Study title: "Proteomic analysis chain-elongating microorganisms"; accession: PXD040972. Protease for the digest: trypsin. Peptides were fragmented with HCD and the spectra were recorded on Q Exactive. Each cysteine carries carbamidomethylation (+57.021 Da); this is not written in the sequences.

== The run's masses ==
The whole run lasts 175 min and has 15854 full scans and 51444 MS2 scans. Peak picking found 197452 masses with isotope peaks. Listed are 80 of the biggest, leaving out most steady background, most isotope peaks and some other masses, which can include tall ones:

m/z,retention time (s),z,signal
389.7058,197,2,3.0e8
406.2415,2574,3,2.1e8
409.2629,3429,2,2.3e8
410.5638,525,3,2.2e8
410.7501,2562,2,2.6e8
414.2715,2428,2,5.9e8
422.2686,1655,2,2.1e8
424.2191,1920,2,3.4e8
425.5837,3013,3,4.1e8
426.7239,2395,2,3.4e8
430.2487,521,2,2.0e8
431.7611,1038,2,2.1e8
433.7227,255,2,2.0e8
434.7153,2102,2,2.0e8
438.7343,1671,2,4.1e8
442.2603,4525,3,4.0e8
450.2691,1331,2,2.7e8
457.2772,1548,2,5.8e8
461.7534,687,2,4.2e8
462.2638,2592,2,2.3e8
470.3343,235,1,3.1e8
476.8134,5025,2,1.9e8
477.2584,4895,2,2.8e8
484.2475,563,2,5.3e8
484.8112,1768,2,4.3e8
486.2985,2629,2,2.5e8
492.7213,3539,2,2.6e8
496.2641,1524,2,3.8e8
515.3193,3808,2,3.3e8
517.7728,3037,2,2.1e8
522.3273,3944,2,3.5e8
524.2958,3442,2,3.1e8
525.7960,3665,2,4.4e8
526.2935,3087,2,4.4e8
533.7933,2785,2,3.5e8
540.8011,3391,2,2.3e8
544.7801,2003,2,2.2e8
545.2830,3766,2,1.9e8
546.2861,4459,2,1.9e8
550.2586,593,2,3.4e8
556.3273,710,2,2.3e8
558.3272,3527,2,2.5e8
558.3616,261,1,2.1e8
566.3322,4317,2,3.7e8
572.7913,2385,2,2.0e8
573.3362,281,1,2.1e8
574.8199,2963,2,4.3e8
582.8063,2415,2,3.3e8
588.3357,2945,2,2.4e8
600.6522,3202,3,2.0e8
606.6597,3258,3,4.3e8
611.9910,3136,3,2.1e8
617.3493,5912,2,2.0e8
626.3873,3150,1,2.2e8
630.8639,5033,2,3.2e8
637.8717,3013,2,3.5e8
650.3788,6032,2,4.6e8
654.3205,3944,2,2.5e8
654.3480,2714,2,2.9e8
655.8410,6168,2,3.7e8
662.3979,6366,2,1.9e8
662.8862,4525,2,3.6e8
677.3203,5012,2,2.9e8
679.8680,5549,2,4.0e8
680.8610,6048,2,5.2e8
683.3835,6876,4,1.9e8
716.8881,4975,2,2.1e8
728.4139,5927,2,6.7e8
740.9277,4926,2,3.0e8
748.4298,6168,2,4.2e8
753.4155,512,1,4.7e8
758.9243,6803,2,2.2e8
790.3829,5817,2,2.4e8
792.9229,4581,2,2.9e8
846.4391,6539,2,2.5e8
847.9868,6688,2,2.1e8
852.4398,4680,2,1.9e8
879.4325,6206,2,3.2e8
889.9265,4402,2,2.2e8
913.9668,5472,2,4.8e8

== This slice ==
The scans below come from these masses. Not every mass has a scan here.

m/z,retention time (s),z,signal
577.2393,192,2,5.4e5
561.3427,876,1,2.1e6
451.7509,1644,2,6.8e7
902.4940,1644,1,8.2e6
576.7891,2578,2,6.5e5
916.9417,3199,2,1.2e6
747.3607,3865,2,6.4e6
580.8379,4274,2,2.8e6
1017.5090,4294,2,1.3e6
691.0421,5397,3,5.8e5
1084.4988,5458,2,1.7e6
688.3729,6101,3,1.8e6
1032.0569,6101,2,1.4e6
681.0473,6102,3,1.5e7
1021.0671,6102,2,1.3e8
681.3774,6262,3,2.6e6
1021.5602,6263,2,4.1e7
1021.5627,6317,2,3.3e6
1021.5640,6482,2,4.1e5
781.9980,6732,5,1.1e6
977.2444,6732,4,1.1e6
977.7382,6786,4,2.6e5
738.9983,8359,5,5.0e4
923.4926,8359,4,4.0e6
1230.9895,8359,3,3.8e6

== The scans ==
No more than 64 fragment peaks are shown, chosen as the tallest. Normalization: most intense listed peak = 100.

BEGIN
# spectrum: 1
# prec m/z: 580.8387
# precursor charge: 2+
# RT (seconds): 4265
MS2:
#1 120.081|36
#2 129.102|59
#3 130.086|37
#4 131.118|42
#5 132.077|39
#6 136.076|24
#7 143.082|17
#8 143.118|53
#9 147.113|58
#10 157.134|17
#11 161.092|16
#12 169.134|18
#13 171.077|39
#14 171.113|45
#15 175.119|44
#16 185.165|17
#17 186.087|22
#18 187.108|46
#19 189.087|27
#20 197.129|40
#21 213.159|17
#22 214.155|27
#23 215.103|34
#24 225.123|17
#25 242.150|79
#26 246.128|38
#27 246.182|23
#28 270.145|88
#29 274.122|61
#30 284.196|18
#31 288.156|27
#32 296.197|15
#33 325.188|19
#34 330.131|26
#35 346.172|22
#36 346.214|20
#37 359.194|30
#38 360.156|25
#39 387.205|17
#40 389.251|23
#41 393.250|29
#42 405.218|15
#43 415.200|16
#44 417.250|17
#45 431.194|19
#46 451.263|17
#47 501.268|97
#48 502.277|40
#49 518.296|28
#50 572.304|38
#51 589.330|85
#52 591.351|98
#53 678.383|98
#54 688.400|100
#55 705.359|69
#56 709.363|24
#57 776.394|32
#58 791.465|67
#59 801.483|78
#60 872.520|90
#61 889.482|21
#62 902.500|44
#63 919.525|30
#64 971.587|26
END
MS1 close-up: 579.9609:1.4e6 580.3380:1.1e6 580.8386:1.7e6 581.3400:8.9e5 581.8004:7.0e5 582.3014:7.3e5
Candidate peptides:
1. STVALVAETLR selected as M+1: 99%
Matched peaks:
  175.119 y1+
  389.251 y3+
  518.296 y4+
  589.330 y5+
  688.400 y6+
  801.483 y7+
  872.520 y8+
  971.587 y9+
  189.087 b2+
  288.156 b3+
  359.194 b4+
  501.268 y4-NH3+
  572.304 y5-NH3+
  171.077 b2-H2O+
  270.145 b3-H2O+
  161.092 a2+
  284.196 int. VAL

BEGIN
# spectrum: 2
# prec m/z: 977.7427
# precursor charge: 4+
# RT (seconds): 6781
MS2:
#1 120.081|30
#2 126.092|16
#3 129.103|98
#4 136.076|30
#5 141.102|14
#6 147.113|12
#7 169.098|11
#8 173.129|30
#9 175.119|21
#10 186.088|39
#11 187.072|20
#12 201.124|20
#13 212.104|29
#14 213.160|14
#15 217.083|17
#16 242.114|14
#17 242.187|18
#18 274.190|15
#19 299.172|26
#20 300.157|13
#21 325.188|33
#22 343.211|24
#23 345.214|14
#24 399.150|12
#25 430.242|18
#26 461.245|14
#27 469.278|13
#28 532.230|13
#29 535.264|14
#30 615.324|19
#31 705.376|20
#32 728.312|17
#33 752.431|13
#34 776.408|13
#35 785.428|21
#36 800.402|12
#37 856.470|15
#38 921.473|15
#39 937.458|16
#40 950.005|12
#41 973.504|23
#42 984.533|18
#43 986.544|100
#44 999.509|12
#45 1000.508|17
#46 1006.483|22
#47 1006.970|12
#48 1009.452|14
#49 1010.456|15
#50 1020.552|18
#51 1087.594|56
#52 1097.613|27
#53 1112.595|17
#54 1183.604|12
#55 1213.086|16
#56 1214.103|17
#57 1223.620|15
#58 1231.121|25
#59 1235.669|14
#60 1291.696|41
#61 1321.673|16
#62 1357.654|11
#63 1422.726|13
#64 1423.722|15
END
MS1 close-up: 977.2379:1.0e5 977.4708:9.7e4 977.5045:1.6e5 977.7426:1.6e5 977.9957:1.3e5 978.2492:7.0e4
Candidate peptides:
1. DALKPNLVQTLEGTPAFVHGGPFANIAHGCNSIMATR selected as M+3: 30%
2. DALKPNLVQ(+0.98)TLEGTPAFVHGGPFANIAHGCNSIMATR selected as M+2: 20%
3. DALKPNLVQTLEGTPAFVHGGPFAN(+0.98)IAHGCNSIMATR selected as M+2: 5%
The extra dalton could be deamidation or an isotope peak.
Matched peaks (first sequence):
  175.119 y1+
  1009.452 y9+
  937.458 y18++
  1213.086 y23++
  187.072 b2+
  300.157 b3+
  752.431 b7+
  120.081 Imm-F
  1010.456 y9+ 13C

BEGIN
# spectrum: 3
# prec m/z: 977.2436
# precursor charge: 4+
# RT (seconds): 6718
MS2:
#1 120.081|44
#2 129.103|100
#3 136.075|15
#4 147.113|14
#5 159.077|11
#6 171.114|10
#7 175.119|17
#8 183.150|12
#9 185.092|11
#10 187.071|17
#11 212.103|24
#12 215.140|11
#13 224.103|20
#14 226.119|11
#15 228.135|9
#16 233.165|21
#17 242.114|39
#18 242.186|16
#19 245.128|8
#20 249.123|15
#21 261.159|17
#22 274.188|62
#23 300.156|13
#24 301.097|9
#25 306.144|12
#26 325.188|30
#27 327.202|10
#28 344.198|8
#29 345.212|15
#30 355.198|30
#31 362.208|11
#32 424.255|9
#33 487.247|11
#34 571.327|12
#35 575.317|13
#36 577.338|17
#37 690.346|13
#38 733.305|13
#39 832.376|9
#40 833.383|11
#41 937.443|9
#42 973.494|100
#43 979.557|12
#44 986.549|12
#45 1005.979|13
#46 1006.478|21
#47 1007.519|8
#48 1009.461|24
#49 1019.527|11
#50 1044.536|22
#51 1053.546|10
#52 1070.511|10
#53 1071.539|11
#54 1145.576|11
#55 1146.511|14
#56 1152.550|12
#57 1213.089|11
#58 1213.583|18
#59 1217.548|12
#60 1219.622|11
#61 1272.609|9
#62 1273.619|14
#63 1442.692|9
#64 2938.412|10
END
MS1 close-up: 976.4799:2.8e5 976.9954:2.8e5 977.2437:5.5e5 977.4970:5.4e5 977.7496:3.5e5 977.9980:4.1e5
Candidate peptides:
1. DALKPNLVQTLEGTPAFVHGGPFANIAHGCNSIMATR selected as M+1: 85%
Matched peaks:
  175.119 y1+
  1009.461 y9+
  1146.511 y10+
  1217.548 y11+
  937.443 y18++
  1005.979 y19++
  1213.089 y23++
  187.071 b2+
  300.156 b3+
  979.557 b9+
  159.077 a2+
  120.081 Imm-F
  1006.478 y19++ 13C
  1213.583 y23++ 13C

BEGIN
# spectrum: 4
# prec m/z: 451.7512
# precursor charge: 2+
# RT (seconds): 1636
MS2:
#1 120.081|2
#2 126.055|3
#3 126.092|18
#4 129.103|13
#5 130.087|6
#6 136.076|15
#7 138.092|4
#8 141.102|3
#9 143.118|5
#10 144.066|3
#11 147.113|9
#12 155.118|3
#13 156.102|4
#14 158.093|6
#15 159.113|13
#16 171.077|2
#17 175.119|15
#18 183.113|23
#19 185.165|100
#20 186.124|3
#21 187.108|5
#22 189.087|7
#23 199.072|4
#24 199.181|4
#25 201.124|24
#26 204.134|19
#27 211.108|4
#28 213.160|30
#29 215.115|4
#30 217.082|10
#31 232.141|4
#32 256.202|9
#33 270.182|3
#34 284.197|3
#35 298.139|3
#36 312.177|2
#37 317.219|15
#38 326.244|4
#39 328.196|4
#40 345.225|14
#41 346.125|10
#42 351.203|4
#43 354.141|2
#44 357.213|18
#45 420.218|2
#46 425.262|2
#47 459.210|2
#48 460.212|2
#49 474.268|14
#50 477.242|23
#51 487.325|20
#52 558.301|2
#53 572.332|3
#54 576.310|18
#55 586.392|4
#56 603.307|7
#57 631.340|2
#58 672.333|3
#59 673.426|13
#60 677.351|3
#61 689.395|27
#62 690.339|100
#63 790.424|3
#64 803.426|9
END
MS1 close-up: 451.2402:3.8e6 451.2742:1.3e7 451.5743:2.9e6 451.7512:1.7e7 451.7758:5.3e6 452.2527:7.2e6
Candidate peptides:
1. VISEELGR: 99%
Matched peaks:
  175.119 y1+
  232.141 y2+
  345.225 y3+
  474.268 y4+
  603.307 y5+
  690.339 y6+
  803.426 y7+
  213.160 b2+
  158.093 y1-NH3+
  215.115 y2-NH3+
  328.196 y3-NH3+
  672.333 y6-H2O+
  185.165 a2+
  183.113 int. IS-H2O
  189.087 int. SE-CO
  199.072 int. SE-H2O
  201.124 int. IS
  217.082 int. SE
  346.125 int. SEE
  459.210 int. ISEE

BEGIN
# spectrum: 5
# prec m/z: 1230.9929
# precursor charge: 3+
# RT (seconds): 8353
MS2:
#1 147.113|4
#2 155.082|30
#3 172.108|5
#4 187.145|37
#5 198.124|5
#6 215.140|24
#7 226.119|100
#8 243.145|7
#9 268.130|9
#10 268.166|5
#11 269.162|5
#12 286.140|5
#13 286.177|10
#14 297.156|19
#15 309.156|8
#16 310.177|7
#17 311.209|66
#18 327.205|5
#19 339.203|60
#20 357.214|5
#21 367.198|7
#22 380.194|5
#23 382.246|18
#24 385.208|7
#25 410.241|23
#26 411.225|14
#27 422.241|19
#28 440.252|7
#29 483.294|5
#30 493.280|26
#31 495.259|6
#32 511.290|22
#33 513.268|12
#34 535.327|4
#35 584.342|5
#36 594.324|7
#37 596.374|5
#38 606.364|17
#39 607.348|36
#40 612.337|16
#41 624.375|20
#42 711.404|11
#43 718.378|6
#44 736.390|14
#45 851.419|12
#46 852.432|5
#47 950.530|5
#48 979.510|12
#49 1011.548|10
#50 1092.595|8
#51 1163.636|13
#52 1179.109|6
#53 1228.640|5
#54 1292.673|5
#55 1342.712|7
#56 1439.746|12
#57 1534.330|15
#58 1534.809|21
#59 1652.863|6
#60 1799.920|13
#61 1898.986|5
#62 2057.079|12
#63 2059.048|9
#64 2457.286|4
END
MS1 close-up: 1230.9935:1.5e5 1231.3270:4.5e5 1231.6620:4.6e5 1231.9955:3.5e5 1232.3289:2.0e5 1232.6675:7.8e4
Candidate peptides:
1. TIAPGAIPSTVGAVVSNVGTVFNVFEALKDEPVTYK: 99%
Matched peaks:
  147.113 y1+
  310.177 y2+
  411.225 y3+
  607.348 y5+
  736.390 y6+
  851.419 y7+
  979.510 y8+
  1092.595 y9+
  1163.636 y10+
  1292.673 y11+
  1439.746 y12+
  1652.863 y14+
  1799.920 y15+
  1898.986 y16+
  2057.079 y18+
  1179.109 y21++
  1228.640 y22++
  215.140 b2+
  286.177 b3+
  440.252 b5+
  511.290 b6+
  624.375 b7+
  718.378 y6-H2O+
  268.166 b3-H2O+
  422.241 b5-H2O+
  493.280 b6-H2O+
  606.364 b7-H2O+
  187.145 a2+
  483.294 a6+
  155.082 int. PG
  226.119 int. APG
  268.130 int. PST-H2O
  286.140 int. PST
  297.156 int. APGA
  327.205 int. VGAV
  339.203 int. IAPG
  357.214 int. LKD
  385.208 int. PSTV
  513.268 int. PSTVGA

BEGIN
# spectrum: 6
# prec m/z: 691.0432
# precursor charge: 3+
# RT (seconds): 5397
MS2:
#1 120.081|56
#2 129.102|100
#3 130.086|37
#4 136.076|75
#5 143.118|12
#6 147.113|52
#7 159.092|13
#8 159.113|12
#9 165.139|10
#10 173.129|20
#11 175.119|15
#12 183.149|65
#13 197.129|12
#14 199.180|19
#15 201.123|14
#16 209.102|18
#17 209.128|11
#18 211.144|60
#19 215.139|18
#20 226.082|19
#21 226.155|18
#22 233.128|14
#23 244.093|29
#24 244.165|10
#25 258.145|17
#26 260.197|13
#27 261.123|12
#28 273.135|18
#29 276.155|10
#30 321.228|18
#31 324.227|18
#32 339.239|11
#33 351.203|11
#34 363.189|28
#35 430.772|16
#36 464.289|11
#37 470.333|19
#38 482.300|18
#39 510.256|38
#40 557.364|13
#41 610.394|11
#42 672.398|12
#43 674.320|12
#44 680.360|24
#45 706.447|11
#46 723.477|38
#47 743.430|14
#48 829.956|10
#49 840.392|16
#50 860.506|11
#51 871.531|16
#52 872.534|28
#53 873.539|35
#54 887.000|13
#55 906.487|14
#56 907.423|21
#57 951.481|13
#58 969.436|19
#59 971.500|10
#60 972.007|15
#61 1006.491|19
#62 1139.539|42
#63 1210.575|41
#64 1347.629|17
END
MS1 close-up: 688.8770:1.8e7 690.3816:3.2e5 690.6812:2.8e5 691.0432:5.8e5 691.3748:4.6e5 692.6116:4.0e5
Candidate peptides:
1. KPLISAIHAGLECGIFSEK selected as M+1: 99%
Matched peaks:
  147.113 y1+
  276.155 y2+
  363.189 y3+
  510.256 y4+
  680.360 y6+
  840.392 y7+
  969.436 y8+
  1139.539 y10+
  1210.575 y11+
  1347.629 y12+
  674.320 y12++
  971.500 y18++
  226.155 b2+
  339.239 b3+
  610.394 b6+
  723.477 b7+
  430.772 b8++
  129.102 y1-H2O+
  130.086 y1-NH3+
  258.145 y2-H2O+
  209.128 b2-NH3+
  321.228 b3-H2O+
  706.447 b7-NH3+
  324.227 int. PLI
  482.300 int. PLISA
  120.081 Imm-F
  972.007 y18++ 13C

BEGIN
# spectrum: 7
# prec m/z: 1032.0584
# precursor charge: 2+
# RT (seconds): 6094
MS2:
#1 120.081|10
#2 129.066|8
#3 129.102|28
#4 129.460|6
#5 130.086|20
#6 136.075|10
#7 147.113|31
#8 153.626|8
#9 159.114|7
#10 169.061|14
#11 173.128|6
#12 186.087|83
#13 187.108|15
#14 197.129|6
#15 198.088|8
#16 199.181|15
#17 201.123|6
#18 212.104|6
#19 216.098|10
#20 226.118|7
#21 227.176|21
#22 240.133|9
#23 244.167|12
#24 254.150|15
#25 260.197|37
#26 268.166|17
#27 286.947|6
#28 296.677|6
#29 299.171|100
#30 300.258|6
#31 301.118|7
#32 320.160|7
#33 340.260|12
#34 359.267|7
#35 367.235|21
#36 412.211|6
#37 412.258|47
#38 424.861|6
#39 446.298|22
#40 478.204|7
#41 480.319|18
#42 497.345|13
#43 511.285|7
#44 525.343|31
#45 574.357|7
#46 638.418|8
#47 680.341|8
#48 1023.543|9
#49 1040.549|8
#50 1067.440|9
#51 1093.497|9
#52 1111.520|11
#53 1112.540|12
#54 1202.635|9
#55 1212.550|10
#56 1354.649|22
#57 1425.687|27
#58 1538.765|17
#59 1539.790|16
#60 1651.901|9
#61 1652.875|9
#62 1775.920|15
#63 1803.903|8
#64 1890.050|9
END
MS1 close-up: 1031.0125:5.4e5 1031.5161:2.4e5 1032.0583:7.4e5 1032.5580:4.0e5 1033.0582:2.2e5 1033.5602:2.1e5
Candidate peptides:
1. GQILLLANNNESSIQSVIK, carrying a sodium ion in place of a proton (+21.982 Da) at an undetermined site: 90%
Matched peaks:
  147.113 y1+
  260.197 y2+
  359.267 y3+
  446.298 y4+
  574.357 y5+
  1354.649 y12+
  1425.687 y13+
  1538.765 y14+
  186.087 b2+
  299.171 b3+
  412.258 b4+
  525.343 b5+
  638.418 b6+
  1202.635 b11+
  1803.903 b17+
  129.102 y1-H2O+
  130.086 y1-NH3+
  169.061 b2-NH3+
  497.345 a5+
  1775.920 a17+
  1023.543 prec-NH3++
  159.114 int. SV-CO
  173.128 int. SI-CO
  187.108 int. SV
  198.088 int. QS-H2O
  199.181 int. IL-CO
  201.123 int. SI
  216.098 int. QS
  227.176 int. IL
  340.260 int. ILL

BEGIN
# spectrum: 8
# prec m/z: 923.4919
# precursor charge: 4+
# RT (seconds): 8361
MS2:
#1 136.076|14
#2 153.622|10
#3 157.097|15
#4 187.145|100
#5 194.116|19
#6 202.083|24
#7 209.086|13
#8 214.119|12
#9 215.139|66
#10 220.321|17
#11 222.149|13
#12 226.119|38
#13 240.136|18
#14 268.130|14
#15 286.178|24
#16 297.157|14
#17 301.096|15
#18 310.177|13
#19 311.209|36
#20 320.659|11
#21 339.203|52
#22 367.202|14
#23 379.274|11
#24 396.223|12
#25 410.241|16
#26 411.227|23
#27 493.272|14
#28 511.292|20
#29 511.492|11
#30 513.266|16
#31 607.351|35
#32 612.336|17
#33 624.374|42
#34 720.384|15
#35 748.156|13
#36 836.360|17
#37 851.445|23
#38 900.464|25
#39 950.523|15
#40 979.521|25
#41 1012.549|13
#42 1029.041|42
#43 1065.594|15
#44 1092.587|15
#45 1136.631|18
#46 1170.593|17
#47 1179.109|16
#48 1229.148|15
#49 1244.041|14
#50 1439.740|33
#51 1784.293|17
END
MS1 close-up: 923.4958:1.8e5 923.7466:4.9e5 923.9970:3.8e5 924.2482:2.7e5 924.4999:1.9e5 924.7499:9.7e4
The same neutral mass as scan 5, in a different charge state and at about the same time. Shared peaks include scan 5's b7+, y2+, y3+, y5+, y8+, y9+, y12+ and y21++.
Candidate peptides:
1. TIAPGAIPSTVGAVVSNVGTVFNVFEALKDEPVTYK: 90%
Matched peaks:
  310.177 y2+
  411.227 y3+
  607.351 y5+
  979.521 y8+
  1092.587 y9+
  1439.740 y12+
  720.384 y12++
  900.464 y15++
  1029.041 y18++
  1179.109 y21++
  215.139 b2+
  286.178 b3+
  511.292 b6+
  624.374 b7+
  1065.594 b12+
  1136.631 b13+
  1170.593 y21-NH3++
  493.272 b6-H2O+
  187.145 a2+
  157.097 int. VG
  202.083 int. SN
  214.119 int. NV
  226.119 int. APG
  297.157 int. APGA
  339.203 int. IAPG
  513.266 int. PSTVGA
  136.076 Imm-Y

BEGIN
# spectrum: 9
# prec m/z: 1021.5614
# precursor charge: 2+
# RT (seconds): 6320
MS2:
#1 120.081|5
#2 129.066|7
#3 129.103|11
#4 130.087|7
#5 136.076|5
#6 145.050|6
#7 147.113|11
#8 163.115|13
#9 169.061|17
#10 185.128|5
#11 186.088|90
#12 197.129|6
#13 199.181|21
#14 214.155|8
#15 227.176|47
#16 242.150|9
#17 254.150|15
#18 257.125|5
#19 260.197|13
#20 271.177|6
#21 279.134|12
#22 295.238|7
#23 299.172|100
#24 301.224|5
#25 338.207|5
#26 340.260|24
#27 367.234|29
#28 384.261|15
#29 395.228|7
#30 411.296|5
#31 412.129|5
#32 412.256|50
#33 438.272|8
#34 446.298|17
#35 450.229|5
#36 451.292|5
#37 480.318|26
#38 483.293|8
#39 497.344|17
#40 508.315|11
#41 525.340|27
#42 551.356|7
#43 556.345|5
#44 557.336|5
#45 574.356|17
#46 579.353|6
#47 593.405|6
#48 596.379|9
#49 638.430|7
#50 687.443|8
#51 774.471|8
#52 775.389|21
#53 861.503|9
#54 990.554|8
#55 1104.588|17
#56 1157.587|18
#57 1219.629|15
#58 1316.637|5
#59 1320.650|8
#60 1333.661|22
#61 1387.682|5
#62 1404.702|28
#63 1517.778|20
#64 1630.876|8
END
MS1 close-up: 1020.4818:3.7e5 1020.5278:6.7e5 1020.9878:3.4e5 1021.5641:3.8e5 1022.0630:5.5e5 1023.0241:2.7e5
Compared with scan 7, the neutral mass is about 20.99 Da lighter. The peaks in common include scan 7's b3+, b4+, b5+, b6+, y1+, y2+, y4+ and y5+. Shifted by that mass: scan 7's y12+ to 1333.661, y13+ to 1404.702, y14+ to 1517.778.
Candidate peptides:
1. GQILLLANN(+0.98)NESSIQSVIK: 90%
Matched peaks:
  147.113 y1+
  260.197 y2+
  446.298 y4+
  574.356 y5+
  687.443 y6+
  774.471 y7+
  861.503 y8+
  990.554 y9+
  1104.588 y10+
  1219.629 y11+
  1333.661 y12+
  1404.702 y13+
  1517.778 y14+
  1630.876 y15+
  186.088 b2+
  299.172 b3+
  412.256 b4+
  525.340 b5+
  638.430 b6+
  129.103 y1-H2O+
  130.087 y1-NH3+
  556.345 y5-H2O+
  557.336 y5-NH3+
  1316.637 y12-NH3+
  1387.682 y13-NH3+
  169.061 b2-NH3+
  395.228 b4-NH3+
  508.315 b5-NH3+
  271.177 a3+
  384.261 a4+
  497.344 a5+
  185.128 int. LA
  199.181 int. IL-CO
  214.155 int. QI-CO
  227.176 int. IL
  242.150 int. QI
  340.260 int. ILL
  411.296 int. LLLA

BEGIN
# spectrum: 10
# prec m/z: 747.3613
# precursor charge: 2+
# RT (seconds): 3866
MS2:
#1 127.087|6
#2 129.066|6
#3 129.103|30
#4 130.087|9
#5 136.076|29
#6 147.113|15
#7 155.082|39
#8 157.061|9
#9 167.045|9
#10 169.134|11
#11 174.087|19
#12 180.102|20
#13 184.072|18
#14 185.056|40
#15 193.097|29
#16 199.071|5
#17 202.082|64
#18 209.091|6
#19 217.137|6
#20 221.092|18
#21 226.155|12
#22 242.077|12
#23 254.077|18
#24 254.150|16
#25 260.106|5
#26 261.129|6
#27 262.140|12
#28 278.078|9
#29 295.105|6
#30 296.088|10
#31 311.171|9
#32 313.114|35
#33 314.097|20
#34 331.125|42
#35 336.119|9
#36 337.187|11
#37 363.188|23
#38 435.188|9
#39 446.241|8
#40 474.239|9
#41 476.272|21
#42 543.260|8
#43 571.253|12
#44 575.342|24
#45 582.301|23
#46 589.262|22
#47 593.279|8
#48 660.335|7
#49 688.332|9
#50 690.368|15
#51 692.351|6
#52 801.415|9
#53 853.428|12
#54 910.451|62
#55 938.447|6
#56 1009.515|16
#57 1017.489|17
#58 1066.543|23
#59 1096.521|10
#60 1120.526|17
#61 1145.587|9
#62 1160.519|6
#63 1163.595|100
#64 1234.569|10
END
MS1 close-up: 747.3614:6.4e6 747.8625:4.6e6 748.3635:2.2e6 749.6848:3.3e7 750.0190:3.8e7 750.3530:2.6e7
Candidate peptides:
1. NSEPGVGYDVLTDK: 99%
Matched peaks:
  147.113 y1+
  262.140 y2+
  363.188 y3+
  476.272 y4+
  575.342 y5+
  690.368 y6+
  853.428 y7+
  910.451 y8+
  1009.515 y9+
  1066.543 y10+
  1163.595 y11+
  582.301 y11++
  202.082 b2+
  331.125 b3+
  129.103 y1-H2O+
  130.087 y1-NH3+
  1145.587 y11-H2O+
  184.072 b2-H2O+
  185.056 b2-NH3+
  313.114 b3-H2O+
  314.097 b3-NH3+
  174.087 a2+
  127.087 int. PG-CO
  155.082 int. PG
  193.097 int. GY-CO
  221.092 int. GY
  254.150 int. PGV
  311.171 int. PGVG
  336.119 int. GYD
  435.188 int. VGYD
  589.262 int. PGVGYD
  136.076 Imm-Y

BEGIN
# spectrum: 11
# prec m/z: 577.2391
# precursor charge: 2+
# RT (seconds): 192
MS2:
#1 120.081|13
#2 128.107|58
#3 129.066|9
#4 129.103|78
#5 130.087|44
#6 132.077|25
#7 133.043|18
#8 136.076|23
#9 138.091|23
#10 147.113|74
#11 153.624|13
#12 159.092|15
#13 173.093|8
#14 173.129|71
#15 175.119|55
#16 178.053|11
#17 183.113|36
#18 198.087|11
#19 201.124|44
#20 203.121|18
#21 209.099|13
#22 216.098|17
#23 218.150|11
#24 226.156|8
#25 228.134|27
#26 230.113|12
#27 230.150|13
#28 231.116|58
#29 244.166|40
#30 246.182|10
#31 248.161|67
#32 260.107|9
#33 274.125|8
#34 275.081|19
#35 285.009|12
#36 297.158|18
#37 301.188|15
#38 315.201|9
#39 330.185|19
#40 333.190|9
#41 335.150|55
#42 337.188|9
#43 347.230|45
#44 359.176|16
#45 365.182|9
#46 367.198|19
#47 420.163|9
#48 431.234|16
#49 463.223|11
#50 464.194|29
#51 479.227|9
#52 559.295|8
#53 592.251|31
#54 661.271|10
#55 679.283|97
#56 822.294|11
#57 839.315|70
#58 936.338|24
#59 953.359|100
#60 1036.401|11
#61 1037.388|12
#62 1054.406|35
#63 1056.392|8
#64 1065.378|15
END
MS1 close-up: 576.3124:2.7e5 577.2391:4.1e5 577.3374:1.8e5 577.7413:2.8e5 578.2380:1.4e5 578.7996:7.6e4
Candidate peptides:
1. VTNCSQECR: 99%
Matched peaks:
  175.119 y1+
  335.150 y2+
  464.194 y3+
  592.251 y4+
  679.283 y5+
  839.315 y6+
  420.163 y6++
  953.359 y7+
  1054.406 y8+
  201.124 b2+
  661.271 y5-H2O+
  822.294 y6-NH3+
  936.338 y7-NH3+
  1036.401 y8-H2O+
  1037.388 y8-NH3+
  183.113 b2-H2O+
  297.158 b3-H2O+
  173.129 a2+
  198.087 int. TN-H2O
  216.098 int. TN
  275.081 int. NC
  133.043 Imm-C(cam)

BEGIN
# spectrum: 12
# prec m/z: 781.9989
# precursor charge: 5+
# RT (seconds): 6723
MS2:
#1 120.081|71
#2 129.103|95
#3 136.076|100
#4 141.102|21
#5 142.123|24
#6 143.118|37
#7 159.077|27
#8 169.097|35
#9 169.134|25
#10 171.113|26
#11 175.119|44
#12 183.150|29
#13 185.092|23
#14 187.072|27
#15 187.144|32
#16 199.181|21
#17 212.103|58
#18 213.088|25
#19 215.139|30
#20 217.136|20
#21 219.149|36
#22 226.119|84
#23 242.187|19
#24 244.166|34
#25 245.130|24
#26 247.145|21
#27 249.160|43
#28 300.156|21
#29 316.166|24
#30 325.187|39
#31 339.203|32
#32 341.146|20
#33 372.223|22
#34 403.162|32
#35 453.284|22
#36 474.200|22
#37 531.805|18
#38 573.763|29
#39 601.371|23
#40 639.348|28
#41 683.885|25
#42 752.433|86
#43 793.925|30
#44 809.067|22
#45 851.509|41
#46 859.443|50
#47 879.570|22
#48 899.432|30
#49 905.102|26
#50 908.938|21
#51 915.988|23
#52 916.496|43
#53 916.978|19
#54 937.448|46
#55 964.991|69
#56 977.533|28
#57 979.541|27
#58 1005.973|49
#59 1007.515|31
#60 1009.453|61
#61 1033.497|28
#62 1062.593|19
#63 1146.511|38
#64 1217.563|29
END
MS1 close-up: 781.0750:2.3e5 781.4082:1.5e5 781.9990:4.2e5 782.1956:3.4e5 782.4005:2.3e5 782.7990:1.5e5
Candidate peptides:
1. DALKPNLVQTLEGTPAFVHGGPFANIAHGCNSIMATR selected as M+1: 90%
Matched peaks:
  175.119 y1+
  1009.453 y9+
  1146.511 y10+
  573.763 y10++
  1217.563 y11+
  908.938 y17++
  937.448 y18++
  1005.973 y19++
  809.067 y23+++
  187.072 b2+
  300.156 b3+
  639.348 b6+
  752.433 b7+
  851.509 b8+
  1062.593 b10-H2O+
  531.805 b10-H2O++
  159.077 a2+
  212.103 int. GGP
  316.166 int. PAF
  325.187 int. PNL
  453.284 int. LKPN
  120.081 Imm-F

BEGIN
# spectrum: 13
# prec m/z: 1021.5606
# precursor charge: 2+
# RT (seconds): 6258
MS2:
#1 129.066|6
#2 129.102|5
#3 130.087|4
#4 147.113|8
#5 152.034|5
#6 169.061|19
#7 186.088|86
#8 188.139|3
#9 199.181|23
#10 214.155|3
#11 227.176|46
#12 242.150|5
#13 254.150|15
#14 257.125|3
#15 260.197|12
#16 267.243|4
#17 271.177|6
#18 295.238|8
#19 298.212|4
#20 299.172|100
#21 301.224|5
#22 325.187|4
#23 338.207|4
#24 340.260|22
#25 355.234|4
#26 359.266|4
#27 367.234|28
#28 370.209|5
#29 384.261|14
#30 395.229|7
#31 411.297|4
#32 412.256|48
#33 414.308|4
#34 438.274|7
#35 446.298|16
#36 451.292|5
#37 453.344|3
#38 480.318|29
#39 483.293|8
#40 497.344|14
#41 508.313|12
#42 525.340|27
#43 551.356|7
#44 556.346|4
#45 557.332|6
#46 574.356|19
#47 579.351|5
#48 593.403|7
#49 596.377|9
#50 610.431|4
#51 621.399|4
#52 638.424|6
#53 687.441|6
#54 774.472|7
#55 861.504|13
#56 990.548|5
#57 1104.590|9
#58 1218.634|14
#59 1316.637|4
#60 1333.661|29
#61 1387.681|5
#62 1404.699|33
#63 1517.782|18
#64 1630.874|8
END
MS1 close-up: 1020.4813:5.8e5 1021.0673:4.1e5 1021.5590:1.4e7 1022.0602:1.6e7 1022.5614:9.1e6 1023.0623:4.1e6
Same precursor as scan 9. A modification may sit on another residue here, which would move the fragments between the two sites. Recurring here: that scan's y7+, y8+, y9+, y10+, y12+, y13+, y14+ and y15+.
Candidate peptides:
1. GQILLLAN(+0.98)NNESSIQSVIK: 95%
Matched peaks:
  147.113 y1+
  260.197 y2+
  359.266 y3+
  446.298 y4+
  574.356 y5+
  687.441 y6+
  774.472 y7+
  861.504 y8+
  990.548 y9+
  1104.590 y10+
  1218.634 y11+
  1333.661 y12+
  1404.699 y13+
  1517.782 y14+
  1630.874 y15+
  186.088 b2+
  299.172 b3+
  412.256 b4+
  525.340 b5+
  638.424 b6+
  129.102 y1-H2O+
  130.087 y1-NH3+
  556.346 y5-H2O+
  557.332 y5-NH3+
  1316.637 y12-NH3+
  1387.681 y13-NH3+
  169.061 b2-NH3+
  395.229 b4-NH3+
  508.313 b5-NH3+
  621.399 b6-NH3+
  271.177 a3+
  384.261 a4+
  497.344 a5+
  610.431 a6+
  199.181 int. IL-CO
  214.155 int. QI-CO
  227.176 int. IL
  242.150 int. QI
  298.212 int. LLA
  340.260 int. ILL
  355.234 int. QIL
  411.297 int. LLLA
  453.344 int. ILLL

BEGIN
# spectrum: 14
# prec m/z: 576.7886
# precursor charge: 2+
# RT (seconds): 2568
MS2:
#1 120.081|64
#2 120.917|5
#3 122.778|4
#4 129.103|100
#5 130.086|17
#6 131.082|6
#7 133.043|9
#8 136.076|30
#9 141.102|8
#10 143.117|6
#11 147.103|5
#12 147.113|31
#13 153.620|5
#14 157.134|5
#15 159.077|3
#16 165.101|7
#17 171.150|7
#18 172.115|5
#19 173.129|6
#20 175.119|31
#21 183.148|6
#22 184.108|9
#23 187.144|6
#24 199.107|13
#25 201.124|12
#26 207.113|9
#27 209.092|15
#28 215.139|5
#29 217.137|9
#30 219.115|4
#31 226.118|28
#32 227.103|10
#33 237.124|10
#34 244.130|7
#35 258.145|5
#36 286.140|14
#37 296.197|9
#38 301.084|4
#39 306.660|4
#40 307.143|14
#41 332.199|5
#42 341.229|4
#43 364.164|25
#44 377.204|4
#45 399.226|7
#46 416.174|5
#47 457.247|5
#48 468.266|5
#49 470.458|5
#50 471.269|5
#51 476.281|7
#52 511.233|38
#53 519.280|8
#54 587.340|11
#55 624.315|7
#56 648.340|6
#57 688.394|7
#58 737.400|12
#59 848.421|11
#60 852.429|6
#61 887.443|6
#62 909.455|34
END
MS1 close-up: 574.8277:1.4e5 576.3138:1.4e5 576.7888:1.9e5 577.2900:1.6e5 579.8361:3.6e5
Candidate peptides:
1. DKGDLIFGCK: 99%
Matched peaks:
  147.113 y1+
  307.143 y2+
  364.164 y3+
  511.233 y4+
  624.315 y5+
  737.400 y6+
  852.429 y7+
  909.455 y8+
  519.280 y9++
  244.130 b2+
  416.174 b4+
  129.103 y1-H2O+
  130.086 y1-NH3+
  226.118 b2-H2O+
  227.103 b2-NH3+
  286.140 int. GDL
  399.226 int. GDLI
  120.081 Imm-F
  133.043 Imm-C(cam)

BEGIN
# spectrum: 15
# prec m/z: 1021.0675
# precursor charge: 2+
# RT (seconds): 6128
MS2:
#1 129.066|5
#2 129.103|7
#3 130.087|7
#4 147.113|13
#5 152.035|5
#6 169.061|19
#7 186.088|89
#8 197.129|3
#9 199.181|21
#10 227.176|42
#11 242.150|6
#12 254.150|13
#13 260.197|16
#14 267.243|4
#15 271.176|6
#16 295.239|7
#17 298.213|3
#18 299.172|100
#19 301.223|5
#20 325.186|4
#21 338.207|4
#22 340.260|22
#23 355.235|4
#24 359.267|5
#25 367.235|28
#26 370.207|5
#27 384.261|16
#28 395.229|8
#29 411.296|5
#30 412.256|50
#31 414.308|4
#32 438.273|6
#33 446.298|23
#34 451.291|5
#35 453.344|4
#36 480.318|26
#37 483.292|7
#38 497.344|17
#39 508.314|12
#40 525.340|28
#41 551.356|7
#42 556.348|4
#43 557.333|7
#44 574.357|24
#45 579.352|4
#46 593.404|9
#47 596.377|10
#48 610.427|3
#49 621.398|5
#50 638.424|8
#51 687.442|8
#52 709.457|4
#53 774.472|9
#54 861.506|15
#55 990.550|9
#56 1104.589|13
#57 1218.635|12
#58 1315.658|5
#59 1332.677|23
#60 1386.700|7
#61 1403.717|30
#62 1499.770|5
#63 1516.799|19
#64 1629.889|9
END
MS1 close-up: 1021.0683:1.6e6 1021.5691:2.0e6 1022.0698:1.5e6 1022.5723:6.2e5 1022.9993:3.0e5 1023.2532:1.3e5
Relative to scan 13, this peptide measures about 0.99 Da lighter. The peaks in common include that scan's y4+, y5+, y6+, y7+, y8+, y9+, y10+ and y11+. Shifted by that mass: that scan's y12+ to 1332.677, y13+ to 1403.717, y14+ to 1516.799, y15+ to 1629.889.
Candidate peptides:
1. GQILLLANNNESSIQSVIK: 99%
Matched peaks:
  147.113 y1+
  260.197 y2+
  359.267 y3+
  446.298 y4+
  574.357 y5+
  687.442 y6+
  774.472 y7+
  861.506 y8+
  990.550 y9+
  1104.589 y10+
  1218.635 y11+
  1332.677 y12+
  1403.717 y13+
  1516.799 y14+
  1629.889 y15+
  186.088 b2+
  299.172 b3+
  412.256 b4+
  525.340 b5+
  638.424 b6+
  709.457 b7+
  129.103 y1-H2O+
  130.087 y1-NH3+
  556.348 y5-H2O+
  557.333 y5-NH3+
  1315.658 y12-NH3+
  1386.700 y13-NH3+
  1499.770 y14-NH3+
  169.061 b2-NH3+
  395.229 b4-NH3+
  508.314 b5-NH3+
  621.398 b6-NH3+
  271.176 a3+
  384.261 a4+
  497.344 a5+
  610.427 a6+
  199.181 int. IL-CO
  227.176 int. IL
  242.150 int. QI
  298.213 int. LLA
  340.260 int. ILL
  355.235 int. QIL
  411.296 int. LLLA
  453.344 int. ILLL

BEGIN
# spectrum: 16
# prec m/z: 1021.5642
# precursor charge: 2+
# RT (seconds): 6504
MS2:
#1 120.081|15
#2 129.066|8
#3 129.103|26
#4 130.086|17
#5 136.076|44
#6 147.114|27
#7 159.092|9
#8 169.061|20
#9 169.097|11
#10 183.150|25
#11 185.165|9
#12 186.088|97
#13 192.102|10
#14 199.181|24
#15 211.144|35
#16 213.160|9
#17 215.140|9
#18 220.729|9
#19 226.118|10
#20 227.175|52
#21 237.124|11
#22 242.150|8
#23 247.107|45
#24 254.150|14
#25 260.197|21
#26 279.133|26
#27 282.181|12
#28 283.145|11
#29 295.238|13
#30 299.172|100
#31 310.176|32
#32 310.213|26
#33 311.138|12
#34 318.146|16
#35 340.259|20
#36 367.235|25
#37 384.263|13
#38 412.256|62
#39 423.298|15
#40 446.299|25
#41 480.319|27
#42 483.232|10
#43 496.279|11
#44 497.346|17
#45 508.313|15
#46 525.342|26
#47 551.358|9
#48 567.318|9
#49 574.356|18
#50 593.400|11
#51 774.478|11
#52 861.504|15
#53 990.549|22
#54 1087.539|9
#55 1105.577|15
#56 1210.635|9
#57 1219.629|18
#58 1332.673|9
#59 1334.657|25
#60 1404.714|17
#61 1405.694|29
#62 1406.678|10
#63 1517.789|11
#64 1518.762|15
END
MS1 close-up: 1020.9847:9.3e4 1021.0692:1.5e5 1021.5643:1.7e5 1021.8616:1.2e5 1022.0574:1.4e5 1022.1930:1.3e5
Same precursor as scan 9, but 3 min later. A modification may sit on another residue here, which would move the fragments between the two sites. The peaks in common include that scan's y4+, y5+, y7+, y8+, y9+, y11+, y13+ and y14+.
Candidate peptides:
1. GQILLLANNN(+0.98)ESSIQSVIK: 95%
Matched peaks:
  147.114 y1+
  260.197 y2+
  446.299 y4+
  574.356 y5+
  774.478 y7+
  861.504 y8+
  990.549 y9+
  1105.577 y10+
  1219.629 y11+
  1404.714 y13+
  1517.789 y14+
  186.088 b2+
  299.172 b3+
  412.256 b4+
  525.342 b5+
  129.103 y1-H2O+
  130.086 y1-NH3+
  169.061 b2-NH3+
  508.313 b5-NH3+
  384.263 a4+
  497.346 a5+
  185.165 int. VI-CO
  199.181 int. IL-CO
  213.160 int. VI
  227.175 int. IL
  242.150 int. QI
  340.259 int. ILL

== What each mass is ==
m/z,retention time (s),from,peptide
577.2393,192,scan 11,VTNCSQECR
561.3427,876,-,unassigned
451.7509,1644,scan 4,VISEELGR
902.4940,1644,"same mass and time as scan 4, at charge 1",VISEELGR
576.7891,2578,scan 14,DKGDLIFGCK
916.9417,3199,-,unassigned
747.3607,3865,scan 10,NSEPGVGYDVLTDK
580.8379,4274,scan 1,STVALVAETLR selected as M+1
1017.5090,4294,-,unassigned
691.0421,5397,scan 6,KPLISAIHAGLECGIFSEK selected as M+1
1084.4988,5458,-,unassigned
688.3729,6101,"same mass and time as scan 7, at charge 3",GQILLLANNNESSIQSVIK + a sodium ion in place of a proton (+21.982 Da) (site open)
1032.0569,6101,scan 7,"GQILLLANNNESSIQSVIK plus a sodium ion in place of a proton (+21.982 Da), site not determined"
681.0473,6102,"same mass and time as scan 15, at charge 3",GQILLLANNNESSIQSVIK
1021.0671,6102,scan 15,GQILLLANNNESSIQSVIK
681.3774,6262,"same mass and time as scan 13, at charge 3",GQILLLAN(+0.98)NNESSIQSVIK
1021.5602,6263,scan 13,GQILLLAN(+0.98)NNESSIQSVIK
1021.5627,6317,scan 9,GQILLLANN(+0.98)NESSIQSVIK
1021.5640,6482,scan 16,GQILLLANNN(+0.98)ESSIQSVIK
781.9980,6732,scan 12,DALKPNLVQTLEGTPAFVHGGPFANIAHGCNSIMATR selected as M+1
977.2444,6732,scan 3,DALKPNLVQTLEGTPAFVHGGPFANIAHGCNSIMATR selected as M+1
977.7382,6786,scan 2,DALKPNLVQTLEGTPAFVHGGPFANIAHGCNSIMATR selected as M+3 (only a guess)
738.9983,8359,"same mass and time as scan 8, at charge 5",TIAPGAIPSTVGAVVSNVGTVFNVFEALKDEPVTYK
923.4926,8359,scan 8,TIAPGAIPSTVGAVVSNVGTVFNVFEALKDEPVTYK
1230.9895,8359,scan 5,TIAPGAIPSTVGAVVSNVGTVFNVFEALKDEPVTYK